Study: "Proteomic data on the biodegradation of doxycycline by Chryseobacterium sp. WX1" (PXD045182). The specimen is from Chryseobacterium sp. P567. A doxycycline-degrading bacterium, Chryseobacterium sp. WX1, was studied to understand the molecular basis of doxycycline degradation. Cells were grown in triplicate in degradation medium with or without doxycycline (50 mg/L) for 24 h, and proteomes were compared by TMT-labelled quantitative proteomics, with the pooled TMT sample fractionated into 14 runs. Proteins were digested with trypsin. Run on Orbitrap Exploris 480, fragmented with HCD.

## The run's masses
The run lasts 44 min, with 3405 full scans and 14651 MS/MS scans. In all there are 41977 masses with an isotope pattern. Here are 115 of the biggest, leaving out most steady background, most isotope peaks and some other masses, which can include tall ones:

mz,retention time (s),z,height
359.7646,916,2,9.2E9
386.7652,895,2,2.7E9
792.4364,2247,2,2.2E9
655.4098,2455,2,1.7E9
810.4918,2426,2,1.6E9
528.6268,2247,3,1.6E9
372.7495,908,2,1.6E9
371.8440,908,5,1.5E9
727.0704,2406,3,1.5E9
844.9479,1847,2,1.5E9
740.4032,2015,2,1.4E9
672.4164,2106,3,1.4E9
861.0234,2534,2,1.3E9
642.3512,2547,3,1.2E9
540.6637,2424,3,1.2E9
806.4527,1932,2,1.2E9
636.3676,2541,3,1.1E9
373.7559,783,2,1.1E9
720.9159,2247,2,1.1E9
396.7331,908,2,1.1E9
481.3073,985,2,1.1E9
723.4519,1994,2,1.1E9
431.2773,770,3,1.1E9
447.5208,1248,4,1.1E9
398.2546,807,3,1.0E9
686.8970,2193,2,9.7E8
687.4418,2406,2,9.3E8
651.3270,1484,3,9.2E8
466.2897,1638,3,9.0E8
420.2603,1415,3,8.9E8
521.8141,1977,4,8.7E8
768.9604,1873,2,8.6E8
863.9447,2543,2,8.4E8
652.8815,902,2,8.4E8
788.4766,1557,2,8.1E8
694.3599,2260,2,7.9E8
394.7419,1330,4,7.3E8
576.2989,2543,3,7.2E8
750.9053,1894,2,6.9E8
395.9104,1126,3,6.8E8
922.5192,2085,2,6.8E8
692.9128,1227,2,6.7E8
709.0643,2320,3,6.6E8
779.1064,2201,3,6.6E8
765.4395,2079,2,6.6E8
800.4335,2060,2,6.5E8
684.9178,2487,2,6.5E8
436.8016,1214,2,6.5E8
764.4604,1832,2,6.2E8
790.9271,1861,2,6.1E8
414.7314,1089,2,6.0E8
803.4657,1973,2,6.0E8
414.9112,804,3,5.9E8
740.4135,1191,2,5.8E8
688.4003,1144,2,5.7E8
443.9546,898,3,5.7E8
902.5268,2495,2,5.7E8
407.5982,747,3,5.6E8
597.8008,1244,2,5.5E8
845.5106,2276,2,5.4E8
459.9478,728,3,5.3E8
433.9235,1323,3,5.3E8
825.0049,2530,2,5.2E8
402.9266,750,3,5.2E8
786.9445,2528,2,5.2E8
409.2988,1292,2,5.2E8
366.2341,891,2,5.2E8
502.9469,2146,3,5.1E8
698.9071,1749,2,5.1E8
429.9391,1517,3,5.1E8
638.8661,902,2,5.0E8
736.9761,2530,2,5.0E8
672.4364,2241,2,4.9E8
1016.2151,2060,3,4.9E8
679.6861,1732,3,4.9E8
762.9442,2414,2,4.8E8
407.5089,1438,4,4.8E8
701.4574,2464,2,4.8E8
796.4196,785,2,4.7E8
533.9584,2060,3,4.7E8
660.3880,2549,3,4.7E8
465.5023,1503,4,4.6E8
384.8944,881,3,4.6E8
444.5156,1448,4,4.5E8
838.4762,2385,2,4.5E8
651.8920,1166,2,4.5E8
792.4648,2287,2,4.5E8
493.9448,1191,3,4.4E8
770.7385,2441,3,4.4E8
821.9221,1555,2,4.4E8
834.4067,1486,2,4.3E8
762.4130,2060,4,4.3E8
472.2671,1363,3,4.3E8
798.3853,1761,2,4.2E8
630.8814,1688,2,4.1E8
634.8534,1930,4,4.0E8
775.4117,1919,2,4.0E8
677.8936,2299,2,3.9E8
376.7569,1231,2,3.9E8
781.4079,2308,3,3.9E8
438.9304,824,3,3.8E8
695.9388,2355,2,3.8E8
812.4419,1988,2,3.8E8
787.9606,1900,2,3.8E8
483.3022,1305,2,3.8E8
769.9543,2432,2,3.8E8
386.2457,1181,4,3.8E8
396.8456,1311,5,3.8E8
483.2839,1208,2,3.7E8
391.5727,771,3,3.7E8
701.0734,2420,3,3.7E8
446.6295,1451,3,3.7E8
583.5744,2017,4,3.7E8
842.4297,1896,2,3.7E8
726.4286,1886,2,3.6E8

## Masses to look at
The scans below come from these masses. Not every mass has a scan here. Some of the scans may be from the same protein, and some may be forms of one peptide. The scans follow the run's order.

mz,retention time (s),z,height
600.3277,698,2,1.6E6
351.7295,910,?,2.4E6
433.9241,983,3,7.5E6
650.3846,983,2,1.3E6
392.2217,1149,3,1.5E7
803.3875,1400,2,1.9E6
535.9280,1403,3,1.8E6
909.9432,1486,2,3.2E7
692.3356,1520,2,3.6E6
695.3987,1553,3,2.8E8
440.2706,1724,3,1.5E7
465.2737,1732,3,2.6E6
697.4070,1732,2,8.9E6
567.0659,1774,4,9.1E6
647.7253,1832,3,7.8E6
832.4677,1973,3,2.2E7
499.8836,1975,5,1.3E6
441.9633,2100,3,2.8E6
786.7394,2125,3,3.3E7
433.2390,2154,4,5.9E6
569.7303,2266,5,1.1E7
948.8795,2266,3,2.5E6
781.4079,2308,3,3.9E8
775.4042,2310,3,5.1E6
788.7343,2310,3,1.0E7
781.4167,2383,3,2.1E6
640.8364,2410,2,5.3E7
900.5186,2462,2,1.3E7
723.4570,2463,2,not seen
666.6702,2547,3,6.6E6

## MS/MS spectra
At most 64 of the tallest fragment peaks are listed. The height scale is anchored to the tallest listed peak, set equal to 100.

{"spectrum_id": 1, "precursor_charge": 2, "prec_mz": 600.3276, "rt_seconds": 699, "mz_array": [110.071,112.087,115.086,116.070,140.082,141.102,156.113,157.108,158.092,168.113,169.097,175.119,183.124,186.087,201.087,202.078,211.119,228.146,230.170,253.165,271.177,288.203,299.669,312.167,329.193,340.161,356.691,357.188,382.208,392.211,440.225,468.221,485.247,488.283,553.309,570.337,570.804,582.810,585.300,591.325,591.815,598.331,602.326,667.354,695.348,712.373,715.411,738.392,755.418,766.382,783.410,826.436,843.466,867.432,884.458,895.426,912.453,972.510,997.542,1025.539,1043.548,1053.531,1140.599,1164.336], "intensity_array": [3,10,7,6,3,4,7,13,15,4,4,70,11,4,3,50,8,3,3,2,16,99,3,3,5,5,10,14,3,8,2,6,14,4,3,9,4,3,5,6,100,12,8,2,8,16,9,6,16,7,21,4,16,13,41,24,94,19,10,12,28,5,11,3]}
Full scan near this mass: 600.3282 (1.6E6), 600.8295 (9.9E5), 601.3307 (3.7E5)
Peptide candidates:
- RAEQINAEIR (almost certain, 99%)
Protein: DNA-directed RNA polymerase subunit omega (EG352_14050, A0A1Z3W5T2, Chryseobacterium indologenes)
Matched peaks:
- 591.815: p-NH3 2+
- 288.203: y2
- 912.453: b8
- 175.119: y1
- 884.458: a8
- 1043.548: y9
- 895.426: b8-NH3
- 783.410: b7
- 972.510: y8
- 712.373: b6
- 843.466: y7
- 271.177: y2-NH3
- 755.418: a7
- 158.092: y1-NH3
- 357.188: b3
- 485.247: b4
- 157.108: y1-H2O
- 598.331: b5
- 1025.539: b9
- 997.542: a9
- 112.087: imm R-NH3
- 356.691: b6 2+
- 715.411: y6
- 570.337: a5
- 602.326: y5
- 695.348: b6-NH3
- 392.211: b7 2+
- 211.119: b2-NH3
- 766.382: b7-NH3
- 468.221: b4-NH3
- 591.325: p-H2O 2+
- 340.161: b3-NH3
- 585.300: y5-NH3
- 329.193: a3
- 488.283: y4
- 826.436: y7-NH3
- 186.087: int NA
- 201.087: int AE
- 299.669: b5 2+
- 228.146: b2

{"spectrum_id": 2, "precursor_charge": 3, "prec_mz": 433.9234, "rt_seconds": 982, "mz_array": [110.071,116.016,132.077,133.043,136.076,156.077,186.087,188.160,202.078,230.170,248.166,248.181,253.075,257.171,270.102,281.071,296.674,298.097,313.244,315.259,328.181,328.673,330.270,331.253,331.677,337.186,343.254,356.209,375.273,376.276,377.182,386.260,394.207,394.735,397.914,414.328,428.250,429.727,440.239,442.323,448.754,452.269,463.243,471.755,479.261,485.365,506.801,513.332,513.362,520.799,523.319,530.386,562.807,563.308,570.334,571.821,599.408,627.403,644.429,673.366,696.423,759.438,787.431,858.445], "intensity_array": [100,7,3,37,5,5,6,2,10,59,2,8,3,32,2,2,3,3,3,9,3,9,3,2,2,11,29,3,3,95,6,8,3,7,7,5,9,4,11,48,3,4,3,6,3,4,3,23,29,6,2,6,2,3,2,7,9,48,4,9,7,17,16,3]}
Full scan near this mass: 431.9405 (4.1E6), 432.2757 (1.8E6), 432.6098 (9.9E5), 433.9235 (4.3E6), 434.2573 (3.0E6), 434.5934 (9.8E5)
Peptide candidates:
- [TMT6plex]-LVANC[Carbamidomethyl]HK[TMT6plex] (almost certain, 99%)
Protein: GSCFA domain-containing protein (EG352_20845, A0AAD1DWY1, Chryseobacterium indologenes)
Matched peaks:
- 110.071: imm H
- 376.276: y1
- 230.170: whole tag
- 627.403: b4
- 442.323: b2
- 133.043: imm C(cam)
- 257.171: y2 2+
- 343.254: b1
- 513.362: b3
- 513.332: y2
- 759.438: a5
- 787.431: b5
- 337.186: y3 2+
- 428.250: p-NH3 3+
- 673.366: y3
- 599.408: a4
- 315.259: a1
- 328.673: y3-NH3 2+
- 186.087: int AN
- 414.328: a2
- 429.727: y5 2+
- 485.365: a3
- 479.261: y6 2+
- 858.445: y5
- 394.207: y4 2+
- 298.097: int C[Carbamidomethyl]H
- 270.102: int C[Carbamidomethyl]H-CO

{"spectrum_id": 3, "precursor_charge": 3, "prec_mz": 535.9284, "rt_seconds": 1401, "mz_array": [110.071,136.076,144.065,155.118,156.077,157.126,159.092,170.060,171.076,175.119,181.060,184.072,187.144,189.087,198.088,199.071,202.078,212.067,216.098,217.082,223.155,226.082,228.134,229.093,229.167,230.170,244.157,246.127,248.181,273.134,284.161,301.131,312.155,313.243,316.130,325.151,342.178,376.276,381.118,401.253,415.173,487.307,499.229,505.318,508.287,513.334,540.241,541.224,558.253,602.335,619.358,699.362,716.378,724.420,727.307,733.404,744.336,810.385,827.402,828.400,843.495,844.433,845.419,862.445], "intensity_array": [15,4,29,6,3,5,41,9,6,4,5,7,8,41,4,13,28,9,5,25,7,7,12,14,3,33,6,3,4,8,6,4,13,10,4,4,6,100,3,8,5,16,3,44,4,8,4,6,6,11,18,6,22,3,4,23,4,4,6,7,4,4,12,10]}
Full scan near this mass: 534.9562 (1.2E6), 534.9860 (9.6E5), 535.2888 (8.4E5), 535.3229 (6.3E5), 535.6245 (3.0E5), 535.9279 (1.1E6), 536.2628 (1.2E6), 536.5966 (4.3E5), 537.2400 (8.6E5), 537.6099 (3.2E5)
Peptide candidates:
- DTLNNWENNEK[TMT6plex] (almost certain, 99%)
Protein: Transcription antitermination protein NusB (EU348_01975, A0A411DHY2, Chryseobacterium indologenes)
Matched peaks:
- 376.276: y1
- 505.318: y2
- 159.092: imm W
- 189.087: a2
- 230.170: whole tag
- 217.082: b2
- 733.404: y4
- 716.378: y4-NH3
- 619.358: y3
- 487.307: y2-H2O
- 229.093: int NN
- 199.071: b2-H2O
- 312.155: b3-H2O
- 845.419: y5-NH3
- 228.134: int LN
- 602.335: y3-NH3
- 862.445: y5
- 273.134: int NW-CO
- 558.253: b5
- 244.157: y2-H2O 2+
- 342.178: int LNN
- 541.224: b5-NH3
- 415.173: int NNW
- 301.131: int NW
- 316.130: int WE
- 540.241: b5-H2O
- 844.433: y5-H2O
- 744.336: b6
- 727.307: b6-NH3

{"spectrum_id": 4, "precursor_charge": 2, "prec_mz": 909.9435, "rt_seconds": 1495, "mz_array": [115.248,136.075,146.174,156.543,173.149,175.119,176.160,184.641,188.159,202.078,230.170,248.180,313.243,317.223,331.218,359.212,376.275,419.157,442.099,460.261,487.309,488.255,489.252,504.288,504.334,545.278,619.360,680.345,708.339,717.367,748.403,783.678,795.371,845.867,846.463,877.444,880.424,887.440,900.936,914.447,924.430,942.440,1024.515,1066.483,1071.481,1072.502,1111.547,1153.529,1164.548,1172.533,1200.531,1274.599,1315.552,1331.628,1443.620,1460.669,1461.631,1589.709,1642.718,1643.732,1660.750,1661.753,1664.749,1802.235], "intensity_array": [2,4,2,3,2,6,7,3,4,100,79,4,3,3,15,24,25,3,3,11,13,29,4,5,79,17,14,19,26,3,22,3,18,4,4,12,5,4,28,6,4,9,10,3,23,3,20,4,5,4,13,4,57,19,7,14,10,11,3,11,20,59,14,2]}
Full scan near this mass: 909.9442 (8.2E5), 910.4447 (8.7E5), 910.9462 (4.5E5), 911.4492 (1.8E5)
Peptide candidates:
- [TMT6plex]-EEGYSFEEDQK[TMT6plex] (almost certain, 99%)
Protein: Transcription antitermination protein NusB (EU348_01975, A0A411DHY2, Chryseobacterium indologenes)
Matched peaks:
- 504.334: y2
- 230.170: whole tag
- 1315.552: b9
- 488.255: b2
- 900.936: p-H2O 2+
- 708.339: b4
- 376.275: y1
- 359.212: b1
- 1071.481: b7
- 748.403: y4
- 1111.547: y7
- 680.345: a4
- 1331.628: y9
- 795.371: b5
- 545.278: b3
- 331.218: a1
- 1460.669: y10
- 619.360: y3
- 1200.531: b8
- 487.309: y2-NH3
- 877.444: y5
- 460.261: a2
- 1024.515: y6
- 942.440: b6
- 1443.620: b10
- 914.447: a6
- 1274.599: y8
- 924.430: b6-H2O
- 1172.533: a8
- 136.075: imm Y

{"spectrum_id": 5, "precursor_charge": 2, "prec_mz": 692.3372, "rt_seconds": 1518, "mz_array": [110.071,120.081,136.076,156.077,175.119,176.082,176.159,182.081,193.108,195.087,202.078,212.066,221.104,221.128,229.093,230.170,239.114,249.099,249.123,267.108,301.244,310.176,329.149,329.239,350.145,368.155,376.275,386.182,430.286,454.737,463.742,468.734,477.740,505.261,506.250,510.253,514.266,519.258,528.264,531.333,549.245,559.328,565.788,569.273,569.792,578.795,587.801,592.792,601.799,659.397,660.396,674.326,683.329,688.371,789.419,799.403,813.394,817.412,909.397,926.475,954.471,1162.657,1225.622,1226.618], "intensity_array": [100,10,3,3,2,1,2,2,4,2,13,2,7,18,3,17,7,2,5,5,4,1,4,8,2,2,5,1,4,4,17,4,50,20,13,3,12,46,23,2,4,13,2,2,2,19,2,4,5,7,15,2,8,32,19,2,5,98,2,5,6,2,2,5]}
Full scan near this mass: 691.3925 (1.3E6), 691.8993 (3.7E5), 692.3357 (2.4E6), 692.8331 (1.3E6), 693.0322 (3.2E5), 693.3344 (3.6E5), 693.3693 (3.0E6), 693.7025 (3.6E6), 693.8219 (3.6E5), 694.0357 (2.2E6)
Peptide candidates:
- [TMT6plex]-VTEEEHTFY (almost certain, 99%)
Protein: TerB family tellurite resistance protein (EG352_21675, A0A1Z3VXM0, Chryseobacterium indologenes)
Matched peaks:
- 110.071: imm H
- 817.412: b5
- 477.740: b6 2+
- 519.258: b7-H2O 2+
- 688.371: b4
- 528.264: b7 2+
- 789.419: a5
- 221.128: int TF-CO
- 230.170: whole tag
- 559.328: b3
- 120.081: imm F
- 683.329: p-H2O 2+
- 329.239: b1
- 221.104: int HT-H2O
- 239.114: int HT
- 954.471: b6
- 249.123: int TF
- 267.108: int EH
- 926.475: a6
- 601.799: b8 2+
- 468.734: b6-H2O 2+
- 430.286: b2
- 549.245: y4-H2O
- 301.244: a1
- 329.149: y2
- 592.792: b8-H2O 2+
- 136.076: imm Y
- 799.403: b5-H2O
- 350.145: int EHT-H2O
- 182.081: y1
- 531.333: a3
- 249.099: int EH-H2O
- 368.155: int EHT
- 386.182: int HTF

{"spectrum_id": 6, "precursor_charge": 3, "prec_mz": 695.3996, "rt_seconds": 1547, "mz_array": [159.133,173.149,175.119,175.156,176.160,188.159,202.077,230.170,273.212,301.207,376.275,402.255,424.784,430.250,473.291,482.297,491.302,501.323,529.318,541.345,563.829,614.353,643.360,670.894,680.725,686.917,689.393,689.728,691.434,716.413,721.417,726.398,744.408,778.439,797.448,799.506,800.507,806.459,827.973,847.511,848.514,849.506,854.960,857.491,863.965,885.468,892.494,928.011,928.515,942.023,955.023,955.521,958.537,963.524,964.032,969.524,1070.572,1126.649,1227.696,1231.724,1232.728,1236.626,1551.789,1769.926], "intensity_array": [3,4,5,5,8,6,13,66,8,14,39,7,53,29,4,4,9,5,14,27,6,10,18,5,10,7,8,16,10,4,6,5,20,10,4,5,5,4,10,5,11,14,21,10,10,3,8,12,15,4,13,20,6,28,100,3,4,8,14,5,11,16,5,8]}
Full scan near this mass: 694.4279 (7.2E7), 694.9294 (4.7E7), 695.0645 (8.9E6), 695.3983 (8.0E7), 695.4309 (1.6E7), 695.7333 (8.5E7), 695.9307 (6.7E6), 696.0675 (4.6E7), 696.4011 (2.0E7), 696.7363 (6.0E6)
Peptide candidates:
- [TMT6plex]-AEVNTITYDK[TMT6plex]DK[TMT6plex] (almost certain, 99%)
Protein: DNA-directed RNA polymerase subunit omega (EG352_14050, A0A1Z3W5T2, Chryseobacterium indologenes)
Matched peaks:
- 230.170: whole tag
- 424.784: y3 2+
- 376.275: y1
- 430.250: b2
- 854.960: b11 2+
- 744.408: b5
- 643.360: b4
- 1236.626: b9
- 689.728: p-NH3 3+
- 301.207: b1
- 529.318: b3
- 1227.696: y6
- 614.353: y6 2+
- 857.491: b6
- 827.973: y10 2+
- 778.439: y9 2+
- 491.302: y2
- 892.494: y11 2+
- 689.393: p-H2O 3+
- 273.212: a1
- 1126.649: y5
- 402.255: a2
- 563.829: y5 2+
- 721.417: y8 2+
- 958.537: b7
- 670.894: y7 2+
- 501.323: a3
- 726.398: b5-H2O
- 482.297: y4 2+
- 716.413: a5
- 797.448: b10 2+
- 473.291: y2-H2O

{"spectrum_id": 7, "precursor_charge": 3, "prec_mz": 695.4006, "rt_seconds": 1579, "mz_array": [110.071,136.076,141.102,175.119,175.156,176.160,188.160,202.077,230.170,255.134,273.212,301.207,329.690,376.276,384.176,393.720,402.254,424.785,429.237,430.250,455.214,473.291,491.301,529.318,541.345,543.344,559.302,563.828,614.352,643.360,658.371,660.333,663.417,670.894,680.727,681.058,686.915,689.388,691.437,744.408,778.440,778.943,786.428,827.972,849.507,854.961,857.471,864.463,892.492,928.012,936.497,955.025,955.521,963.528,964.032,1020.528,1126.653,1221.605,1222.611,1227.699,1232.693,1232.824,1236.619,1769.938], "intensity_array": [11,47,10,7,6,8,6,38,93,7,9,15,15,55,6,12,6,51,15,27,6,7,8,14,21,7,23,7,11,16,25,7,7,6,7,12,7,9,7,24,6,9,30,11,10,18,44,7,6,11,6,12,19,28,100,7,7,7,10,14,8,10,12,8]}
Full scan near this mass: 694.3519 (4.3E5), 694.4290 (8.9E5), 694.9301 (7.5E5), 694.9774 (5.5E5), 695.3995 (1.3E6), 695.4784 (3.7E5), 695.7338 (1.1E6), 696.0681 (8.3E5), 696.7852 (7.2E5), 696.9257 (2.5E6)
The same precursor as scan 6. The peaks in common include scan 6's y5, y5 2+, y6, y6 2+, y7 2+, y9 2+, y10 2+ and y11 2+.
Peptide candidates:
- [TMT6plex]-AEVNTITYDK[TMT6plex]DK[TMT6plex] (almost certain, 99%)
Protein: DNA-directed RNA polymerase subunit omega (EG352_14050, A0A1Z3W5T2, Chryseobacterium indologenes)
Matched peaks:
- 230.170: whole tag
- 376.276: y1
- 424.785: y3 2+
- 136.076: imm Y
- 430.250: b2
- 744.408: b5
- 854.961: b11 2+
- 643.360: b4
- 301.207: b1
- 529.318: b3
- 1227.699: y6
- 1236.619: b9
- 614.352: y6 2+
- 827.972: y10 2+
- 273.212: a1
- 778.943: y9 2+ 13C
- 491.301: y2
- 1126.653: y5
- 473.291: y2-H2O
- 563.828: y5 2+
- 402.254: a2
- 670.894: y7 2+
- 778.440: y9 2+
- 892.492: y11 2+

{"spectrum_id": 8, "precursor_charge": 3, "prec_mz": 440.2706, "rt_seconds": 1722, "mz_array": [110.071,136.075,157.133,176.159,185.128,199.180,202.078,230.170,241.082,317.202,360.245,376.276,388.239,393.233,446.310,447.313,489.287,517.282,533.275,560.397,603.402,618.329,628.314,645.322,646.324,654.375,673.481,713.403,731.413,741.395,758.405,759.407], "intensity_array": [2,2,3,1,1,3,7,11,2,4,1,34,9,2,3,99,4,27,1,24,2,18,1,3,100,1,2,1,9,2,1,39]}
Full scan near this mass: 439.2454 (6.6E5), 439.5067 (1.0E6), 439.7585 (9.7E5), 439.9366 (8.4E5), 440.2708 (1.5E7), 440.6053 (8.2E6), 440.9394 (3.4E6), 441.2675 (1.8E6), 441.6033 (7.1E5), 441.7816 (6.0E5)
Peptide candidates:
- [TMT6plex]-SAEELIAK[TMT6plex] (almost certain, 99%)
Protein: Large ribosomal subunit protein uL15 (rplO, A0A1N7MVT5, Chryseobacterium gambrini)
Matched peaks:
- 646.324: b4
- 447.313: y2
- 759.407: b5
- 376.276: y1
- 517.282: b3
- 560.397: y3
- 618.329: a4
- 230.170: whole tag
- 388.239: b2
- 731.413: a5
- 489.287: a3
- 317.202: b1
- 157.133: int IA-CO
- 673.481: y4
- 741.395: b5-H2O
- 360.245: a2
- 185.128: int IA
- 628.314: b4-H2O

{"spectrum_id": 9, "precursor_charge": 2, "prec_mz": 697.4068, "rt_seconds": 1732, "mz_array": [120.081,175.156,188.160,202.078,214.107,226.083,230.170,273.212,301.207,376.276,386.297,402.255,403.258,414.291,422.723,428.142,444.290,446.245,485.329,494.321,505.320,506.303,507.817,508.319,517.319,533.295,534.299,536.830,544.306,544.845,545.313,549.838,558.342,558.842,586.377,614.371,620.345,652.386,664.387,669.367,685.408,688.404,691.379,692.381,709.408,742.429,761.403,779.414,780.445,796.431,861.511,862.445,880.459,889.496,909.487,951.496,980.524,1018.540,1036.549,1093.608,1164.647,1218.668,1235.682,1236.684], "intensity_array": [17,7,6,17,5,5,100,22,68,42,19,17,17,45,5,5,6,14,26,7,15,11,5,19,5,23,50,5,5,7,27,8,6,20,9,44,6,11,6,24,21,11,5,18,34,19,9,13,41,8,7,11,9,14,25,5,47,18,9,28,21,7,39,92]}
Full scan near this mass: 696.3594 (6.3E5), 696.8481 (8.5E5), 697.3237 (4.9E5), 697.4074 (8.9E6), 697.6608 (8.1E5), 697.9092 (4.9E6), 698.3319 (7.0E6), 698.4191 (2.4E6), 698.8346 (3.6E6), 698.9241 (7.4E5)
Peptide candidates:
- [TMT6plex]-AIAEAGFEK[TMT6plex] (almost certain, 99%)
Protein: Outer membrane protein beta-barrel domain-containing protein (EU348_02110, A0A411DI39, Chryseobacterium indologenes)
Matched peaks:
- 230.170: whole tag
- 301.207: b1
- 980.524: y7
- 414.291: b2
- 614.371: b4
- 376.276: y1
- 780.445: y5
- 709.408: y4
- 1093.608: y8
- 485.329: b3
- 909.487: y6
- 273.212: a1
- 685.408: b5
- 742.429: b6
- 386.297: a2
- 692.381: y4-NH3
- 1018.540: b8
- 120.081: imm F
- 505.320: y2
- 446.245: y6-H2O 2+
- 889.496: b7
- 688.404: p-H2O 2+
- 652.386: y3
- 586.377: a4

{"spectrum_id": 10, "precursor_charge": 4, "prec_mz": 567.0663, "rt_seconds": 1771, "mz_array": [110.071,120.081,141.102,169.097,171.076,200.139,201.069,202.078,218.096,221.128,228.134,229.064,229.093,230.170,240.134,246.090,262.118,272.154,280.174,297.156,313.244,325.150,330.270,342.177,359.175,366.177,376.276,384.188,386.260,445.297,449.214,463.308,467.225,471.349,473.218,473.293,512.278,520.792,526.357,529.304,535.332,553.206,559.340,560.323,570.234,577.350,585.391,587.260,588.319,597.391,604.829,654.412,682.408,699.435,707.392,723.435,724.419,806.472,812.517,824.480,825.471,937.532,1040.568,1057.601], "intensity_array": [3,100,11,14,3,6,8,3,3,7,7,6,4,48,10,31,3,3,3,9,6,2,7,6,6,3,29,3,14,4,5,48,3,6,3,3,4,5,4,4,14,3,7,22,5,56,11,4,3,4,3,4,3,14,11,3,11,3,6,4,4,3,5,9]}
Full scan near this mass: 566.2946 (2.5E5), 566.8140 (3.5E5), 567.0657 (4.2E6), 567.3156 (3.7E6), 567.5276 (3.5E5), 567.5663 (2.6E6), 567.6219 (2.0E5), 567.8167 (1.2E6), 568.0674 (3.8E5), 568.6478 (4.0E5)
Peptide candidates:
- MNLNNIK[TMT6plex]PAAGSTFNSK[TMT6plex] (almost certain, 99%)
Protein: Large ribosomal subunit protein uL15 (rplO, A0A1N7MVT5, Chryseobacterium gambrini)
Matched peaks:
- 120.081: imm F
- 577.350: y3
- 463.308: y2
- 230.170: whole tag
- 246.090: b2
- 376.276: y1
- 169.097: int PA
- 699.435: int NNIK[TMT6plex]
- 585.391: int NIK[TMT6plex]
- 707.392: y4-NH3
- 141.102: int PA-CO
- 724.419: y4
- 240.134: int PAA
- 297.156: int PAAG
- 1057.601: b7
- 228.134: int NL
- 559.340: y3-H2O
- 359.175: b3
- 200.139: int NL-CO
- 342.177: int NLN
- 229.064: b2-NH3
- 471.349: int IK[TMT6plex]
- 570.234: b5-NH3
- 587.260: b5
- 597.391: int K[TMT6plex]PAA
- 526.357: int K[TMT6plex]PA
- 825.471: y5
- 229.093: int NN
- 445.297: y2-H2O
- 529.304: b7 2+
- 262.118: int FN
- 280.174: y3-H2O 2+
- 473.218: b4
- 604.829: y10 2+
- 218.096: a2
- 384.188: int PAAGS

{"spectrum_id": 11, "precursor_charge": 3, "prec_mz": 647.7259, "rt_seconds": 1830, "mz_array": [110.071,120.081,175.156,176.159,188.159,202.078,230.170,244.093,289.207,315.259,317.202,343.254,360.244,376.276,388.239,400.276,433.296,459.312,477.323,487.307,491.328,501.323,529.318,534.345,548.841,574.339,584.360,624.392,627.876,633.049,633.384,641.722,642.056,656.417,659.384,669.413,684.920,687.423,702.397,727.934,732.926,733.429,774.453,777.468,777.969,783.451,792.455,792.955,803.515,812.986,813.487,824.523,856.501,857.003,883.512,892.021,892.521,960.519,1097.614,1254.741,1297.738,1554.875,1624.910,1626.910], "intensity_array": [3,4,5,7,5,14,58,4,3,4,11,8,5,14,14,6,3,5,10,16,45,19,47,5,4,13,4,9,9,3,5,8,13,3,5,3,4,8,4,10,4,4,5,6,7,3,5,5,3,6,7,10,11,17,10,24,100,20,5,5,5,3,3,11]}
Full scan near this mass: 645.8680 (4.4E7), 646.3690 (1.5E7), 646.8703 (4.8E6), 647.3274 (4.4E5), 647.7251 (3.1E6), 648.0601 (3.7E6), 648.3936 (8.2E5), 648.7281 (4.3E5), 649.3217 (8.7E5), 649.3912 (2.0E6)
Peptide candidates:
- [TMT6plex]-SAVSISADK[TMT6plex]FTK[TMT6plex] (almost certain, 99%)
Protein: Large ribosomal subunit protein uL15 (rplO, A0A1N7MVT5, Chryseobacterium gambrini)
Matched peaks:
- 230.170: whole tag
- 491.328: y4 2+
- 960.519: b8
- 487.307: b3
- 376.276: y1
- 388.239: b2
- 574.339: b4
- 642.056: p-H2O 3+ 13C
- 317.202: b1
- 727.934: y9 2+
- 477.323: y2
- 627.876: y7 2+
- 624.392: y3
- 641.722: p-H2O 3+
- 687.423: b5
- 777.969: y10 2+ 13C
- 813.487: y11 2+ 13C
- 812.986: y11 2+
- 777.468: y10 2+
- 774.453: b6
- 459.312: a3
- 1254.741: y7
- 360.244: a2
- 733.429: b10 2+ 13C
- 120.081: imm F
- 548.841: y5 2+
- 584.360: y6 2+
- 732.926: b10 2+
- 289.207: a1
- 669.413: b5-H2O
- 783.451: b11 2+

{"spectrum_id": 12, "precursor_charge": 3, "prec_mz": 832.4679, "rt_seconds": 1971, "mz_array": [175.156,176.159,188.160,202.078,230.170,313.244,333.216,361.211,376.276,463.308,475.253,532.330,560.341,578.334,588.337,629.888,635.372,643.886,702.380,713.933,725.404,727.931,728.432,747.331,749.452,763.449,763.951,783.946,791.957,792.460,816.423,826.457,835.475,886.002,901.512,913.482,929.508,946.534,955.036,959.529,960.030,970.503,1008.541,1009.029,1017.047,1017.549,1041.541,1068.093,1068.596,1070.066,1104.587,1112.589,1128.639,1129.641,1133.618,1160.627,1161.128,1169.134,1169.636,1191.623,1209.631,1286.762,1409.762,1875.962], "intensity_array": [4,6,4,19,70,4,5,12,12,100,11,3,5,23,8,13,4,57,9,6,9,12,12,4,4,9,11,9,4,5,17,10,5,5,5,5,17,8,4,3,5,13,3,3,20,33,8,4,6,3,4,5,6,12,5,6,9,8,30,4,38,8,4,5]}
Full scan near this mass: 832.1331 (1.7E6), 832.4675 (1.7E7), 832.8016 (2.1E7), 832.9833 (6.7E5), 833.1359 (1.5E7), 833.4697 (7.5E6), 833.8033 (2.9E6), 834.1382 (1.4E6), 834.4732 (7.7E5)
Peptide candidates:
- [TMT6plex]-MNLNNIK[TMT6plex]PAAGSTFN[Deamidated]SK[TMT6plex] (almost certain, 99%)
Protein: Large ribosomal subunit protein uL15 (rplO, A0A1N7MVT5, Chryseobacterium gambrini)
Matched peaks:
- 463.308: y2
- 230.170: whole tag
- 643.886: b7 2+
- 1209.631: y10
- 1017.549: b15 2+ 13C
- 578.334: y3
- 1017.047: b15 2+
- 816.423: b5
- 929.508: b6
- 970.503: y7
- 361.211: b1
- 728.432: b9 2+ 13C
- 727.931: b9 2+
- 376.276: y1
- 475.253: b2
- 763.951: b10 2+ 13C
- 826.457: y5
- 783.946: y11 2+
- 725.404: y4
- 763.449: b10 2+
- 702.380: b4
- 1286.762: b7
- 1041.541: y8
- 588.337: b3
- 1068.596: y16 2+ 13C
- 901.512: a6
- 333.216: a1
- 913.482: y6
- 835.475: b12 2+
- 960.030: b14 2+ 13C
- 886.002: b13 2+
- 560.341: a3
- 792.460: b11 2+ 13C
- 791.957: b11 2+
- 1068.093: y16 2+
- 1191.623: y10-H2O
- 635.372: b7-NH3 2+
- 1008.541: b15-NH3 2+
- 959.529: b14 2+

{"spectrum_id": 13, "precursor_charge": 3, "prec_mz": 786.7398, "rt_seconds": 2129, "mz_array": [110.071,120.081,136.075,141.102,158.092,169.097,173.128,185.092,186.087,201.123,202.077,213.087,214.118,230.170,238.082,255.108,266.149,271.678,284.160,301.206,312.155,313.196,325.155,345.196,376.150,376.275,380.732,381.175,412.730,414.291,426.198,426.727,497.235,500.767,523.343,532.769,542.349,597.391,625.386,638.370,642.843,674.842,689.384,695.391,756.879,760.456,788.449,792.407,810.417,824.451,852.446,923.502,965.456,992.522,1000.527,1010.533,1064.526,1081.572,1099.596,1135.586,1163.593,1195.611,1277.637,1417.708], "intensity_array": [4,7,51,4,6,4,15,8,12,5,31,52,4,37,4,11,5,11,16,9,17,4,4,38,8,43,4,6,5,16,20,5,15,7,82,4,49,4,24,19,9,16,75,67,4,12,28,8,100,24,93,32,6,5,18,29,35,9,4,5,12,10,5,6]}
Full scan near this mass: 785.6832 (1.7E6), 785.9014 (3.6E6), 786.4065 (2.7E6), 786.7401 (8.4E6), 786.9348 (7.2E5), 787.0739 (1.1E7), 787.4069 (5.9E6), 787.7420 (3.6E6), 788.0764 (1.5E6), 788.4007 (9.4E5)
Peptide candidates:
- [TMT6plex]-ALQM[Oxidation]YPDVNASIDGDFK[TMT6plex] (almost certain, 99%)
Protein: Dihydrolipoyllysine-residue succinyltransferase component of 2-oxoglutarate dehydrogenase complex (odhB, A0A411DL09, Chryseobacterium indologenes)
Matched peaks:
- 810.417: y5
- 852.446: b5
- 523.343: y2
- 689.384: b4
- 695.391: y4
- 213.087: int PD
- 136.075: imm Y
- 542.349: b3
- 376.275: y1
- 230.170: whole tag
- 1064.526: b7
- 923.502: y6
- 1010.533: y7
- 788.449: b5-CH4SO
- 824.451: a5
- 625.386: b4-CH4SO
- 426.198: int PDVN
- 638.370: y3
- 1000.527: b7-CH4SO
- 312.155: int PDV
- 414.291: b2
- 173.128: int SI-CO
- 497.235: int PDVNA
- 186.087: int NA
- 1163.593: b8
- 1195.611: y9
- 1081.572: y8
- 301.206: b1
- 792.407: y5-H2O
- 376.150: int YPD
- 185.092: int PD-CO
- 120.081: imm F
- 1417.708: b11-H2O
- 158.092: int NA-CO
- 201.123: int SI
- 992.522: y7-H2O
- 1277.637: b9
- 214.118: int VN
- 1099.596: b8-CH4SO

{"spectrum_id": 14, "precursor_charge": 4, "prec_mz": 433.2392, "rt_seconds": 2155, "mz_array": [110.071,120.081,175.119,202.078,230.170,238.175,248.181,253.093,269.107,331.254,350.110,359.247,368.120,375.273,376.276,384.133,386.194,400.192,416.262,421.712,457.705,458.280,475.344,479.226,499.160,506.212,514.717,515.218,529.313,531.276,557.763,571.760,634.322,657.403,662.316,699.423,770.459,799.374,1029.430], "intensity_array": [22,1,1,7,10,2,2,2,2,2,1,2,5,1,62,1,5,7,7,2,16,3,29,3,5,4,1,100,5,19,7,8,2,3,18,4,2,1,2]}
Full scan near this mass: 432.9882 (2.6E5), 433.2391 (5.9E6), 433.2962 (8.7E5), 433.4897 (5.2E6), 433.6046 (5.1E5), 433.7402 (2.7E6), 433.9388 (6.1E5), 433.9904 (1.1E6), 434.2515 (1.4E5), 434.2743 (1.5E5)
Peptide candidates:
- [TMT6plex]-WDMHDDLLVK[TMT6plex] (almost certain, 99%)
Protein: Transcription antitermination protein NusB (EU348_01975, A0A411DHY2, Chryseobacterium indologenes)
Matched peaks:
- 515.218: b6 2+
- 376.276: y1
- 475.344: y2
- 110.071: imm H
- 531.276: b2
- 662.316: b3
- 457.705: b5 2+
- 230.170: whole tag
- 571.760: b7 2+
- 400.192: b4 2+
- 499.160: int DMHD
- 368.120: int HDD
- 506.212: b6-H2O 2+
- 1029.430: b6
- 269.107: int MH
- 634.322: a3
- 253.093: int HD
- 359.247: y1-NH3
- 238.175: y2 2+
- 384.133: int DMH
- 799.374: b4

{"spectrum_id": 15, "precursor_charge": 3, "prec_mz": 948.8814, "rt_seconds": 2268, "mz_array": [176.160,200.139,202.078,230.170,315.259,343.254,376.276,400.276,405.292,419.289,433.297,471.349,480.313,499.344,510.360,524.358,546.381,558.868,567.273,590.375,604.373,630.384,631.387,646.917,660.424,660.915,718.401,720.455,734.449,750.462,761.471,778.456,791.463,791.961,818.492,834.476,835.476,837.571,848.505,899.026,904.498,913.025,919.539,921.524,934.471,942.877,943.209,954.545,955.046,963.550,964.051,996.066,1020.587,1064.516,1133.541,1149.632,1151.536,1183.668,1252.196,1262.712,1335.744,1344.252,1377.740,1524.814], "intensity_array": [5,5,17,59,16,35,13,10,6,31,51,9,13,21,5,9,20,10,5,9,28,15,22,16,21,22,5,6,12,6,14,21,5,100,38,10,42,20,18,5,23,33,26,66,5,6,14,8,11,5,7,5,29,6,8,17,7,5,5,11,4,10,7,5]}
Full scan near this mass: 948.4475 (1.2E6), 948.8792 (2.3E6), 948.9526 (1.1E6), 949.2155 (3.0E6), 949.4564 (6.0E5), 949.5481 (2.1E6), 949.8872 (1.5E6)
Peptide candidates:
- [TMT6plex]-LHK[TMT6plex]PLC[Carbamidomethyl]IFDLETTGTNIGK[TMT6plex] (almost certain, 99%)
Protein: DNA polymerase-3 subunit epsilon (SAMN05421785_11784, A0A1N7QTT7, Chryseobacterium gambrini)
Matched peaks:
- 791.961: b9 2+
- 230.170: whole tag
- 433.297: y2
- 818.492: y6
- 343.254: b1
- 913.025: b11 2+
- 419.289: b3 2+
- 1020.587: y8
- 604.373: b6 2+
- 919.539: y7
- 660.915: b7 2+
- 660.424: y4
- 837.571: b3
- 546.381: y3
- 848.505: b10 2+
- 1149.632: y9
- 315.259: a1
- 943.209: p-NH3 3+
- 761.471: y5
- 376.276: y1
- 480.313: b2
- 734.449: b8 2+
- 1262.712: y10
- 955.046: b12-H2O 2+ 13C
- 524.358: b5 2+
- 954.545: b12-H2O 2+
- 1377.740: y11
- 964.051: b12 2+ 13C
- 942.877: p-H2O 3+
- 1524.814: y12
- 963.550: b12 2+

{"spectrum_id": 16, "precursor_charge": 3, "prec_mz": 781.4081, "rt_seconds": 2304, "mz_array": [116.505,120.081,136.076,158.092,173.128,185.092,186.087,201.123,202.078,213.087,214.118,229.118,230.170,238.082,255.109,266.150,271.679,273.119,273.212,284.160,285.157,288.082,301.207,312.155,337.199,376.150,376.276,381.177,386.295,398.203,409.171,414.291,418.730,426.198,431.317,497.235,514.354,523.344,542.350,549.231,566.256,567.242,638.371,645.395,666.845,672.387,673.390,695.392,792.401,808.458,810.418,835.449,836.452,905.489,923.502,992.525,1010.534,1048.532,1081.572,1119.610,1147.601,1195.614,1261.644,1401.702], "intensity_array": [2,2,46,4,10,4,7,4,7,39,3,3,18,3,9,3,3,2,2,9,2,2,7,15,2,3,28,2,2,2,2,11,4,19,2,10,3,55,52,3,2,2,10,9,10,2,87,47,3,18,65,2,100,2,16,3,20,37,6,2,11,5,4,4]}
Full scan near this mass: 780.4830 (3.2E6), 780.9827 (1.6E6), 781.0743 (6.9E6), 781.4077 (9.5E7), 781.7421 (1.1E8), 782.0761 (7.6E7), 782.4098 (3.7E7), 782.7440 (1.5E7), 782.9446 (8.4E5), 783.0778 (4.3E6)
Compared with scan 13, the neutral mass is about 16.00 Da lighter. The peaks in common include that scan's y2, y3, y4, y5, y6, y7, y8 and y9. Shifted by that mass: scan 13's b4 to 673.390, b5 to 836.452, b7 to 1048.532, b8 to 1147.601, b9 to 1261.644.
Peptide candidates:
- [TMT6plex]-ALQMYPDVNASIDGDFK[TMT6plex] (almost certain, 99%)
Protein: Dihydrolipoyllysine-residue succinyltransferase component of 2-oxoglutarate dehydrogenase complex (odhB, A0A411DL09, Chryseobacterium indologenes)
Matched peaks:
- 836.452: b5
- 673.390: b4
- 810.418: y5
- 523.344: y2
- 542.350: b3
- 695.392: y4
- 136.076: imm Y
- 213.087: int PD
- 1048.532: b7
- 376.276: y1
- 1010.534: y7
- 426.198: int PDVN
- 230.170: whole tag
- 808.458: a5
- 923.502: y6
- 312.155: int PDV
- 414.291: b2
- 1147.601: b8
- 497.235: int PDVNA
- 638.371: y3
- 173.128: int SI-CO
- 645.395: a4
- 255.109: int NAS-H2O
- 186.087: int NA
- 301.207: b1
- 1081.572: y8
- 1195.614: y9
- 185.092: int PD-CO
- 1261.644: b9
- 201.123: int SI
- 1401.702: b11-H2O
- 158.092: int NA-CO
- 792.401: y5-H2O
- 214.118: int VN
- 376.150: int YPD
- 514.354: a3
- 992.525: y7-H2O
- 229.118: int ID
- 273.212: a1
- 1119.610: a8
- 386.295: a2
- 120.081: imm F
- 285.157: int VNA
- 905.489: y6-H2O
- 288.082: int DGD
- 273.119: int NAS

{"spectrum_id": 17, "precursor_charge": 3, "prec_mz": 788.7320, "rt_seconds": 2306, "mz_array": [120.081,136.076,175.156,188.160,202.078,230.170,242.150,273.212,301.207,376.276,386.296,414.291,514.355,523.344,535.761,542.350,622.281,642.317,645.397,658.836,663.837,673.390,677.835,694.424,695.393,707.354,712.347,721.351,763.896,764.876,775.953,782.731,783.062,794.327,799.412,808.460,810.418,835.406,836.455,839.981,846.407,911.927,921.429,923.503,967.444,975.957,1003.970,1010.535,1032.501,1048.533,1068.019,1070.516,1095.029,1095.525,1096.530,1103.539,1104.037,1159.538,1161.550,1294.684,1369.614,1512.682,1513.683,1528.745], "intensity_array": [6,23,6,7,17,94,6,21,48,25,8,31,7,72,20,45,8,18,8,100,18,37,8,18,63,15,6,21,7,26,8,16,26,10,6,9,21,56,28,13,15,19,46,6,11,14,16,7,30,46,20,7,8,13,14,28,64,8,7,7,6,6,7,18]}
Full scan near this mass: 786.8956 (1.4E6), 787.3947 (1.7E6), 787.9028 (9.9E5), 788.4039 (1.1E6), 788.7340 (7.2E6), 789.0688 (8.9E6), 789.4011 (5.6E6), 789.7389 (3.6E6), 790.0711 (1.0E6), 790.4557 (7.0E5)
Against scan 16, this peptide measures about 21.97 Da heavier. The peaks in common include scan 16's b4, b5, y1, y2, y4, y5, y6 and y7. Moved by the same mass: scan 16's b7 to 1070.516.
Peptide candidates:
- [TMT6plex]-ALQMYPDVNASIDGDFK[TMT6plex] with a sodium ion in place of a proton (+21.982 Da) (unlocalised) (highly likely, 90%)
Protein: Dihydrolipoyllysine-residue succinyltransferase component of 2-oxoglutarate dehydrogenase complex (odhB, A0A411DL09, Chryseobacterium indologenes)
Matched peaks:
- 230.170: whole tag
- 523.344: y2
- 695.393: y4
- 301.207: b1
- 542.350: b3
- 673.390: b4
- 414.291: b2
- 1032.501: y16 2+
- 836.455: b5
- 783.062: p-NH3 3+
- 764.876: y12 2+
- 376.276: y1
- 136.076: imm Y
- 273.212: a1
- 810.418: y5
- 911.927: y14 2+
- 1528.745: y12
- 782.731: p-H2O 3+
- 846.407: y13 2+
- 975.957: y15 2+
- 967.444: y15-NH3 2+
- 808.460: a5
- 386.296: a2
- 645.397: a4
- 1010.535: y7
- 1294.684: y10
- 1070.516: b7
- 514.355: a3
- 923.503: y6
- 242.150: int LQ
- 120.081: imm F

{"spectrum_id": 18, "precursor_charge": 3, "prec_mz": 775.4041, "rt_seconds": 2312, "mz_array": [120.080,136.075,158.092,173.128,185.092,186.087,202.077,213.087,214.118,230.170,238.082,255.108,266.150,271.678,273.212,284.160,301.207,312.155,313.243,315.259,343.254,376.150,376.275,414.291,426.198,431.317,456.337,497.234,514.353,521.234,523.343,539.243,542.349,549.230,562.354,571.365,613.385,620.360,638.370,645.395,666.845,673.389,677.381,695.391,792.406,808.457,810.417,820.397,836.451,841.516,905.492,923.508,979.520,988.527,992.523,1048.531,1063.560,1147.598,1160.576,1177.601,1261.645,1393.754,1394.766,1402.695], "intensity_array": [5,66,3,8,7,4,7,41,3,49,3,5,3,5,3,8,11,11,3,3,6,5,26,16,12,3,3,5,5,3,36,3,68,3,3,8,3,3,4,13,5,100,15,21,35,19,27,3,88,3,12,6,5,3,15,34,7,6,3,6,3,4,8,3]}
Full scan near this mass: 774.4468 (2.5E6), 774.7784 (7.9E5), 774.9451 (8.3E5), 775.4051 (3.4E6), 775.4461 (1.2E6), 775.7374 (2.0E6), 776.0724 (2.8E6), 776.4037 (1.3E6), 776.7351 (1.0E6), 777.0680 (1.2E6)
Relative to scan 16, this peptide measures about 18.01 Da lighter. Recurring here: that scan's b8, b9, y1, y2, y3, y4, y5 and y6. Moved by the same mass: scan 16's y7 to 992.523, y8 to 1063.560, y9 to 1177.601.
Peptide candidates:
- [TMT6plex]-ALQMYPDVNAS[Dehydrated]IDGDFK[TMT6plex] (more likely than not, 65%)
- [TMT6plex]-ALQMYPDVNASID[Dehydrated]GDFK[TMT6plex] (less likely, 20%)
Protein: Dihydrolipoyllysine-residue succinyltransferase component of 2-oxoglutarate dehydrogenase complex (odhB, A0A411DL09, Chryseobacterium indologenes)
Matched peaks for the leading candidate:
- 673.389: b4
- 836.451: b5
- 542.349: b3
- 136.075: imm Y
- 230.170: whole tag
- 213.087: int PD
- 523.343: y2
- 792.406: y5-H2O
- 1048.531: b7
- 810.417: y5
- 376.275: y1
- 695.391: y4
- 808.457: a5
- 414.291: b2
- 992.523: y7
- 677.381: y4-H2O
- 645.395: a4
- 426.198: int PDVN
- 905.492: y6-H2O
- 301.207: b1
- 312.155: int PDV
- 1063.560: y8
- 185.092: int PD-CO
- 1147.598: b8
- 1177.601: y9
- 923.508: y6
- 255.108: int NAS[Dehydrated]
- 497.234: int PDVNA
- 120.080: imm F
- 514.353: a3
- 376.150: int YPD
- 638.370: y3
- 186.087: int NA
- 273.212: a1
- 620.360: y3-H2O
- 158.092: int NA-CO
- 1160.576: y9-NH3
- 214.118: int VN
- 1261.645: b9

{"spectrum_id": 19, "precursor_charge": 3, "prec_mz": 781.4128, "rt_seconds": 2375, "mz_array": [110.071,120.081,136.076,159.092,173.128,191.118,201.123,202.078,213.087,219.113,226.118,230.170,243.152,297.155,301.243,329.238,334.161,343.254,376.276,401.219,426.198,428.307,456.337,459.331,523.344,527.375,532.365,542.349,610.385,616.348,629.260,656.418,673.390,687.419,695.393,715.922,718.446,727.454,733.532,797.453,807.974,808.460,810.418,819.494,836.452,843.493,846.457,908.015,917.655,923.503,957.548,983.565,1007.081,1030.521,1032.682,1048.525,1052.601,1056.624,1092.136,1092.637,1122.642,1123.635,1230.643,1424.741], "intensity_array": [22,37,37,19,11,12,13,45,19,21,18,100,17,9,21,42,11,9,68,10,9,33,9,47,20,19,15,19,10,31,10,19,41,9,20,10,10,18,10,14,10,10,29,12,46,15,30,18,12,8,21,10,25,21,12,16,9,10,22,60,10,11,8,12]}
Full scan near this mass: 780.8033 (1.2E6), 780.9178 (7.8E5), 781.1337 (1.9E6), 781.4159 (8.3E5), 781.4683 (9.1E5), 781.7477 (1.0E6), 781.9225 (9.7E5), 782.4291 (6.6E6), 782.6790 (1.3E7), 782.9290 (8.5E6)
The same precursor as scan 16. Recurring here: that scan's b4, b5, b7, y1, y2, y4, y5 and y6.
Peptide candidates:
- [TMT6plex]-ALQMYPDVNASIDGDFK[TMT6plex] (highly likely, 90%)
Protein: Dihydrolipoyllysine-residue succinyltransferase component of 2-oxoglutarate dehydrogenase complex (odhB, A0A411DL09, Chryseobacterium indologenes)
Matched peaks:
- 230.170: whole tag
- 376.276: y1
- 836.452: b5
- 673.390: b4
- 136.076: imm Y
- 120.081: imm F
- 810.418: y5
- 1030.521: b7-H2O
- 523.344: y2
- 695.393: y4
- 542.349: b3
- 1048.525: b7
- 808.460: a5
- 426.198: int PDVN
- 923.503: y6

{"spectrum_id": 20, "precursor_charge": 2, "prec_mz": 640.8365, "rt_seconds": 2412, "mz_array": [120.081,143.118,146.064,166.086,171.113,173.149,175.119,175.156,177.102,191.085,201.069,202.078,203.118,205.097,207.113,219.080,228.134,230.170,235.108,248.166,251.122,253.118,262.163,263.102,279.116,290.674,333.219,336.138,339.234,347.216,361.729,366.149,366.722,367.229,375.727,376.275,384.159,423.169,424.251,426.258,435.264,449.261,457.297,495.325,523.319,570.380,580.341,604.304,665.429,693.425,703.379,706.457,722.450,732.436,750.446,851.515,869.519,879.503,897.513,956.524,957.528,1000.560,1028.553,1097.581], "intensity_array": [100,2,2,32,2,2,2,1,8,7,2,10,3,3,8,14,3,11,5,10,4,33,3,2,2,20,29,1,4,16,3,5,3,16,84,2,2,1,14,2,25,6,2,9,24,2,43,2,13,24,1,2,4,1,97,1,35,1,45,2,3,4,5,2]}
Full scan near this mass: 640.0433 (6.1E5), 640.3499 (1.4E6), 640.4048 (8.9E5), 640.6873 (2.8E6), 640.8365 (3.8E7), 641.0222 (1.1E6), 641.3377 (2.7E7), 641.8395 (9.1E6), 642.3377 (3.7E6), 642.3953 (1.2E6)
Peptide candidates:
- [TMT6plex]-HGVGLGFMSF (almost certain, 99%)
Protein: Dihydrolipoyllysine-residue succinyltransferase component of 2-oxoglutarate dehydrogenase complex (odhB, A0A411DL09, Chryseobacterium indologenes)
Matched peaks:
- 120.081: imm F
- 750.446: b6
- 375.727: b6 2+
- 897.513: b7
- 580.341: b4
- 869.519: a7
- 253.118: y2
- 166.086: y1
- 693.425: b5
- 523.319: b3
- 347.216: b5 2+
- 367.229: b1
- 219.080: int MS
- 424.251: b2
- 665.429: a5
- 230.170: whole tag
- 495.325: a3
- 177.102: int GF-CO
- 191.085: int MS-CO
- 449.261: b7 2+
- 1028.553: b8
- 235.108: y2-H2O
- 366.149: y3-H2O
- 1000.560: a8
- 251.122: int FM-CO
- 339.234: a1
- 722.450: a6
- 205.097: int GF
- 366.722: b6-H2O 2+
- 228.134: int GLG
- 171.113: int GL
- 384.159: y3
- 143.118: int GL-CO
- 279.116: int FM
- 1097.581: b9-H2O
- 201.069: int MS-H2O
- 879.503: b7-H2O
- 423.169: int GFMS
- 336.138: int GFM
- 732.436: b6-H2O

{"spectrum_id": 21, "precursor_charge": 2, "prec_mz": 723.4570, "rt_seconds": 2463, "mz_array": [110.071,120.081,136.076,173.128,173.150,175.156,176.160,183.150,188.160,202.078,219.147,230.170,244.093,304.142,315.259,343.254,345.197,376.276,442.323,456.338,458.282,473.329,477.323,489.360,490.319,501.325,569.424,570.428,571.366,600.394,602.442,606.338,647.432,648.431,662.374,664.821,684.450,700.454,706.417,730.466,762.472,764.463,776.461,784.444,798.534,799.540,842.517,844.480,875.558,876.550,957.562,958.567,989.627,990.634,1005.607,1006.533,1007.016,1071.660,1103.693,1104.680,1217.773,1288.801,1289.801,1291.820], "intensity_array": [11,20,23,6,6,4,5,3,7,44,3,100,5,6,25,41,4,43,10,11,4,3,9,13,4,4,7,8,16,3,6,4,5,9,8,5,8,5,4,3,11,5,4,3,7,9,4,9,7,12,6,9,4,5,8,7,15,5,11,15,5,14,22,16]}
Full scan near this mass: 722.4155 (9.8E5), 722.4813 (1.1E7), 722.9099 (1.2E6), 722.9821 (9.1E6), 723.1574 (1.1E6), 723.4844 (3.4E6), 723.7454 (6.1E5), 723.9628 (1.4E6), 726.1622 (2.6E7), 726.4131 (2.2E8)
Peptide candidates:
- [TMT6plex]-IVEIC[Carbamidomethyl]ILK[TMT6plex] (highly likely, 90%)
Protein: DNA polymerase-3 subunit epsilon (SAMN05421785_11784, A0A1N7QTT7, Chryseobacterium gambrini)
Matched peaks:
- 230.170: whole tag
- 376.276: y1
- 343.254: b1
- 315.259: a1
- 571.366: b3
- 489.360: y2
- 762.472: y4
- 442.323: b2
- 844.480: b5
- 684.450: b4
- 875.558: y5
- 957.562: b6
- 602.442: y3

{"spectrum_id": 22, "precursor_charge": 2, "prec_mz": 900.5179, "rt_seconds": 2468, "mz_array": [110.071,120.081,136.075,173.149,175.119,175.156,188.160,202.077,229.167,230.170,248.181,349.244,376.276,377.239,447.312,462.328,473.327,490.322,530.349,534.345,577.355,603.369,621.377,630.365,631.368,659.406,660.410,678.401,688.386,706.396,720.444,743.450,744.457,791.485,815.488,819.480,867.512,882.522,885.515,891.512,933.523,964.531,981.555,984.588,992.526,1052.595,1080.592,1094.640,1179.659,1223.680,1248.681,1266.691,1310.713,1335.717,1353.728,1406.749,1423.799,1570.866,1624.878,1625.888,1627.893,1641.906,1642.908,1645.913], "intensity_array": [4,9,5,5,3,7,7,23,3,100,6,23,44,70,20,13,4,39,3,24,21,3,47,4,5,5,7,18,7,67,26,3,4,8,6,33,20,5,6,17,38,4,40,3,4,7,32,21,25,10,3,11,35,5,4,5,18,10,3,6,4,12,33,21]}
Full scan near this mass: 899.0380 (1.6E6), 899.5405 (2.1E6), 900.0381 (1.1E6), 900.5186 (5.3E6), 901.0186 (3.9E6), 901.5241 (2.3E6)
Peptide candidates:
- [TMT6plex]-FISEINFVSSAK[TMT6plex] (almost certain, 99%)
Protein: Acyl-CoA thioesterase (EG352_01925, A0A1Z3W056, Chryseobacterium indologenes)
Matched peaks:
- 230.170: whole tag
- 377.239: b1
- 706.396: b4
- 621.377: y4
- 376.276: y1
- 981.555: y7
- 490.322: b2
- 933.523: b6
- 1310.713: y10
- 819.480: b5
- 1080.592: b7
- 720.444: y5
- 1179.659: b8
- 534.345: y3
- 349.244: a1
- 1094.640: y8
- 577.355: b3
- 867.512: y6
- 447.312: y2
- 678.401: a4
- 1423.799: y11
- 891.512: p-H2O 2+
- 462.328: a2
- 1266.691: b9
- 1223.680: y9
- 120.081: imm F
- 791.485: a5
- 1052.595: a7
- 688.386: b4-H2O
- 1406.749: b11-H2O
- 1335.717: b10-H2O
- 964.531: y7-NH3
- 1353.728: b10
- 603.369: y4-H2O
- 1248.681: b9-H2O

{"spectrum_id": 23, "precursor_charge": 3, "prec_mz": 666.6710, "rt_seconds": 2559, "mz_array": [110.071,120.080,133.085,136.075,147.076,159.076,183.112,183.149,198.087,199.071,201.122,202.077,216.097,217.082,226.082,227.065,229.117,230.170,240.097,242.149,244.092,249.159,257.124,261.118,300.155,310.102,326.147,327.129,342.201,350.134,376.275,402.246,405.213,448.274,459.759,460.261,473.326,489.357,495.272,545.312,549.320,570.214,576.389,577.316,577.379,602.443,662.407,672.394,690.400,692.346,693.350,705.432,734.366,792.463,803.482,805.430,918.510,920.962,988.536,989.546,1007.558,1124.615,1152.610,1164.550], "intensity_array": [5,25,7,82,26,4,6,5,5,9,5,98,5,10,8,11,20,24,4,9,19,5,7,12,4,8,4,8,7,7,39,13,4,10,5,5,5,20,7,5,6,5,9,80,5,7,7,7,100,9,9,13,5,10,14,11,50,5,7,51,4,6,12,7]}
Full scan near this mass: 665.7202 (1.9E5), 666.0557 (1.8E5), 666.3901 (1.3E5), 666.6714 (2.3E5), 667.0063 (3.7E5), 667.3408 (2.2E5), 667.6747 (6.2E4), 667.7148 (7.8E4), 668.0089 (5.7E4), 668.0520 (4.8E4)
Peptide candidates:
- [TMT6plex]-AFEIIDAYLQQSENQ (almost certain, 98%)
Protein: DUF2007 domain-containing protein (EU348_22125, A0A411DTK8, Chryseobacterium indologenes)
Matched peaks:
- 690.400: b4
- 136.075: imm Y
- 577.316: b3
- 989.546: b7
- 918.510: b6
- 147.076: y1
- 120.080: imm F
- 230.170: whole tag
- 229.117: int ID
- 244.092: y2-NH3
- 803.482: b5
- 261.118: y2
- 1152.610: b8
- 448.274: b2
- 217.082: int SE
- 199.071: int SE-H2O
- 242.149: int LQ
- 672.394: b4-H2O
- 662.407: a4
- 350.134: int DAY
- 257.124: int QQ
- 342.201: int IID
- 549.320: a3
- 1124.615: a8
- 201.122: int ID-CO
- 198.087: int QS-H2O
- 216.097: int QS
- 300.155: int IDA
- 405.213: int YLQ

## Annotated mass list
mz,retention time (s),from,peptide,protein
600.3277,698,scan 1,RAEQINAEIR,DNA-directed RNA polymerase subunit omega (A0A1Z3W5T2)
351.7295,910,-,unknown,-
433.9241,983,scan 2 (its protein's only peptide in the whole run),[TMT6plex]-LVANC[Carbamidomethyl]HK[TMT6plex],GSCFA domain-containing protein (A0AAD1DWY1) (rests on one peptide)
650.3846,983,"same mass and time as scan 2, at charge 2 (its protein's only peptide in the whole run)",[TMT6plex]-LVANC[Carbamidomethyl]HK[TMT6plex],GSCFA domain-containing protein (A0AAD1DWY1) (rests on one peptide)
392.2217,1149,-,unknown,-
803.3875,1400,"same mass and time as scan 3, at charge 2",DTLNNWENNEK[TMT6plex],Transcription antitermination protein NusB (A0A411DHY2)
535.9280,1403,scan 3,DTLNNWENNEK[TMT6plex],Transcription antitermination protein NusB (A0A411DHY2)
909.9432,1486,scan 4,[TMT6plex]-EEGYSFEEDQK[TMT6plex],Transcription antitermination protein NusB (A0A411DHY2)
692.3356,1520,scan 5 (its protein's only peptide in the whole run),[TMT6plex]-VTEEEHTFY,TerB family tellurite resistance protein (A0A1Z3VXM0) (rests on one peptide)
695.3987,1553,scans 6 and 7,[TMT6plex]-AEVNTITYDK[TMT6plex]DK[TMT6plex],DNA-directed RNA polymerase subunit omega (A0A1Z3W5T2)
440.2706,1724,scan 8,[TMT6plex]-SAEELIAK[TMT6plex],rplO
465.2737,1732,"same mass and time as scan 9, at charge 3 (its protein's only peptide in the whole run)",[TMT6plex]-AIAEAGFEK[TMT6plex],Outer membrane protein beta-barrel domain-containing protein (A0A411DI39) (rests on one peptide)
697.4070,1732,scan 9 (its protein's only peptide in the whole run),[TMT6plex]-AIAEAGFEK[TMT6plex],Outer membrane protein beta-barrel domain-containing protein (A0A411DI39) (rests on one peptide)
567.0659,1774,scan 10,MNLNNIK[TMT6plex]PAAGSTFNSK[TMT6plex],rplO
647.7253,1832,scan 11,[TMT6plex]-SAVSISADK[TMT6plex]FTK[TMT6plex],rplO
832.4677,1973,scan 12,[TMT6plex]-MNLNNIK[TMT6plex]PAAGSTFN[Deamidated]SK[TMT6plex],rplO
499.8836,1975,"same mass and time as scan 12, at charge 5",[TMT6plex]-MNLNNIK[TMT6plex]PAAGSTFN[Deamidated]SK[TMT6plex],rplO
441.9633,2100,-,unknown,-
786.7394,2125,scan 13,[TMT6plex]-ALQM[Oxidation]YPDVNASIDGDFK[TMT6plex],odhB
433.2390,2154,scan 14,[TMT6plex]-WDMHDDLLVK[TMT6plex],Transcription antitermination protein NusB (A0A411DHY2)
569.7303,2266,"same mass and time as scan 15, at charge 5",[TMT6plex]-LHK[TMT6plex]PLC[Carbamidomethyl]IFDLETTGTNIGK[TMT6plex],DNA polymerase-3 subunit epsilon (A0A1N7QTT7)
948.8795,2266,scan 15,[TMT6plex]-LHK[TMT6plex]PLC[Carbamidomethyl]IFDLETTGTNIGK[TMT6plex],DNA polymerase-3 subunit epsilon (A0A1N7QTT7)
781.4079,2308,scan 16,[TMT6plex]-ALQMYPDVNASIDGDFK[TMT6plex],odhB
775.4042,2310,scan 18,[TMT6plex]-ALQMYPDVNAS[Dehydrated]IDGDFK[TMT6plex] (site uncertain),odhB
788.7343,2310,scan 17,"[TMT6plex]-ALQMYPDVNASIDGDFK[TMT6plex] plus a sodium ion in place of a proton (+21.982 Da), site not determined",odhB
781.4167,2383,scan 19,[TMT6plex]-ALQMYPDVNASIDGDFK[TMT6plex],odhB
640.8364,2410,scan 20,[TMT6plex]-HGVGLGFMSF,odhB
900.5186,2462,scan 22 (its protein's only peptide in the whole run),[TMT6plex]-FISEINFVSSAK[TMT6plex],Acyl-CoA thioesterase (A0A1Z3W056) (rests on one peptide)
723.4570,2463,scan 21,[TMT6plex]-IVEIC[Carbamidomethyl]ILK[TMT6plex],DNA polymerase-3 subunit epsilon (A0A1N7QTT7)
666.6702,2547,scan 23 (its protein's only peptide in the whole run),[TMT6plex]-AFEIIDAYLQQSENQ,DUF2007 domain-containing protein (A0A411DTK8) (rests on one peptide)

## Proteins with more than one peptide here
- Scans 1, 6 and 7: 2 peptides of DNA-directed RNA polymerase subunit omega (EG352_14050, A0A1Z3W5T2, Chryseobacterium indologenes). These scans cover residues 8-19 and 37-46 of its 107 residues.
- Scans 3, 4 and 14: 3 peptides of Transcription antitermination protein NusB (EU348_01975, A0A411DHY2, Chryseobacterium indologenes). These scans cover residues 108-117, 134-144 and 217-227 of its 301 residues.
- Scans 8, 10, 11 and 12: 3 peptides of Large ribosomal subunit protein uL15 (rplO, A0A1N7MVT5, Chryseobacterium gambrini). These scans cover residues 1-17 and 122-141 of its 149 residues.
- Scans 13, 16, 17, 18, 19 and 20: 2 peptides of Dihydrolipoyllysine-residue succinyltransferase component of 2-oxoglutarate dehydrogenase complex (odhB, A0A411DL09, Chryseobacterium indologenes). These scans cover residues 232-241 and 249-265 of its 417 residues.
- Scans 15 and 21: 2 peptides of DNA polymerase-3 subunit epsilon (SAMN05421785_11784, A0A1N7QTT7, Chryseobacterium gambrini). These scans cover residues 5-23 and 26-33 of its 254 residues.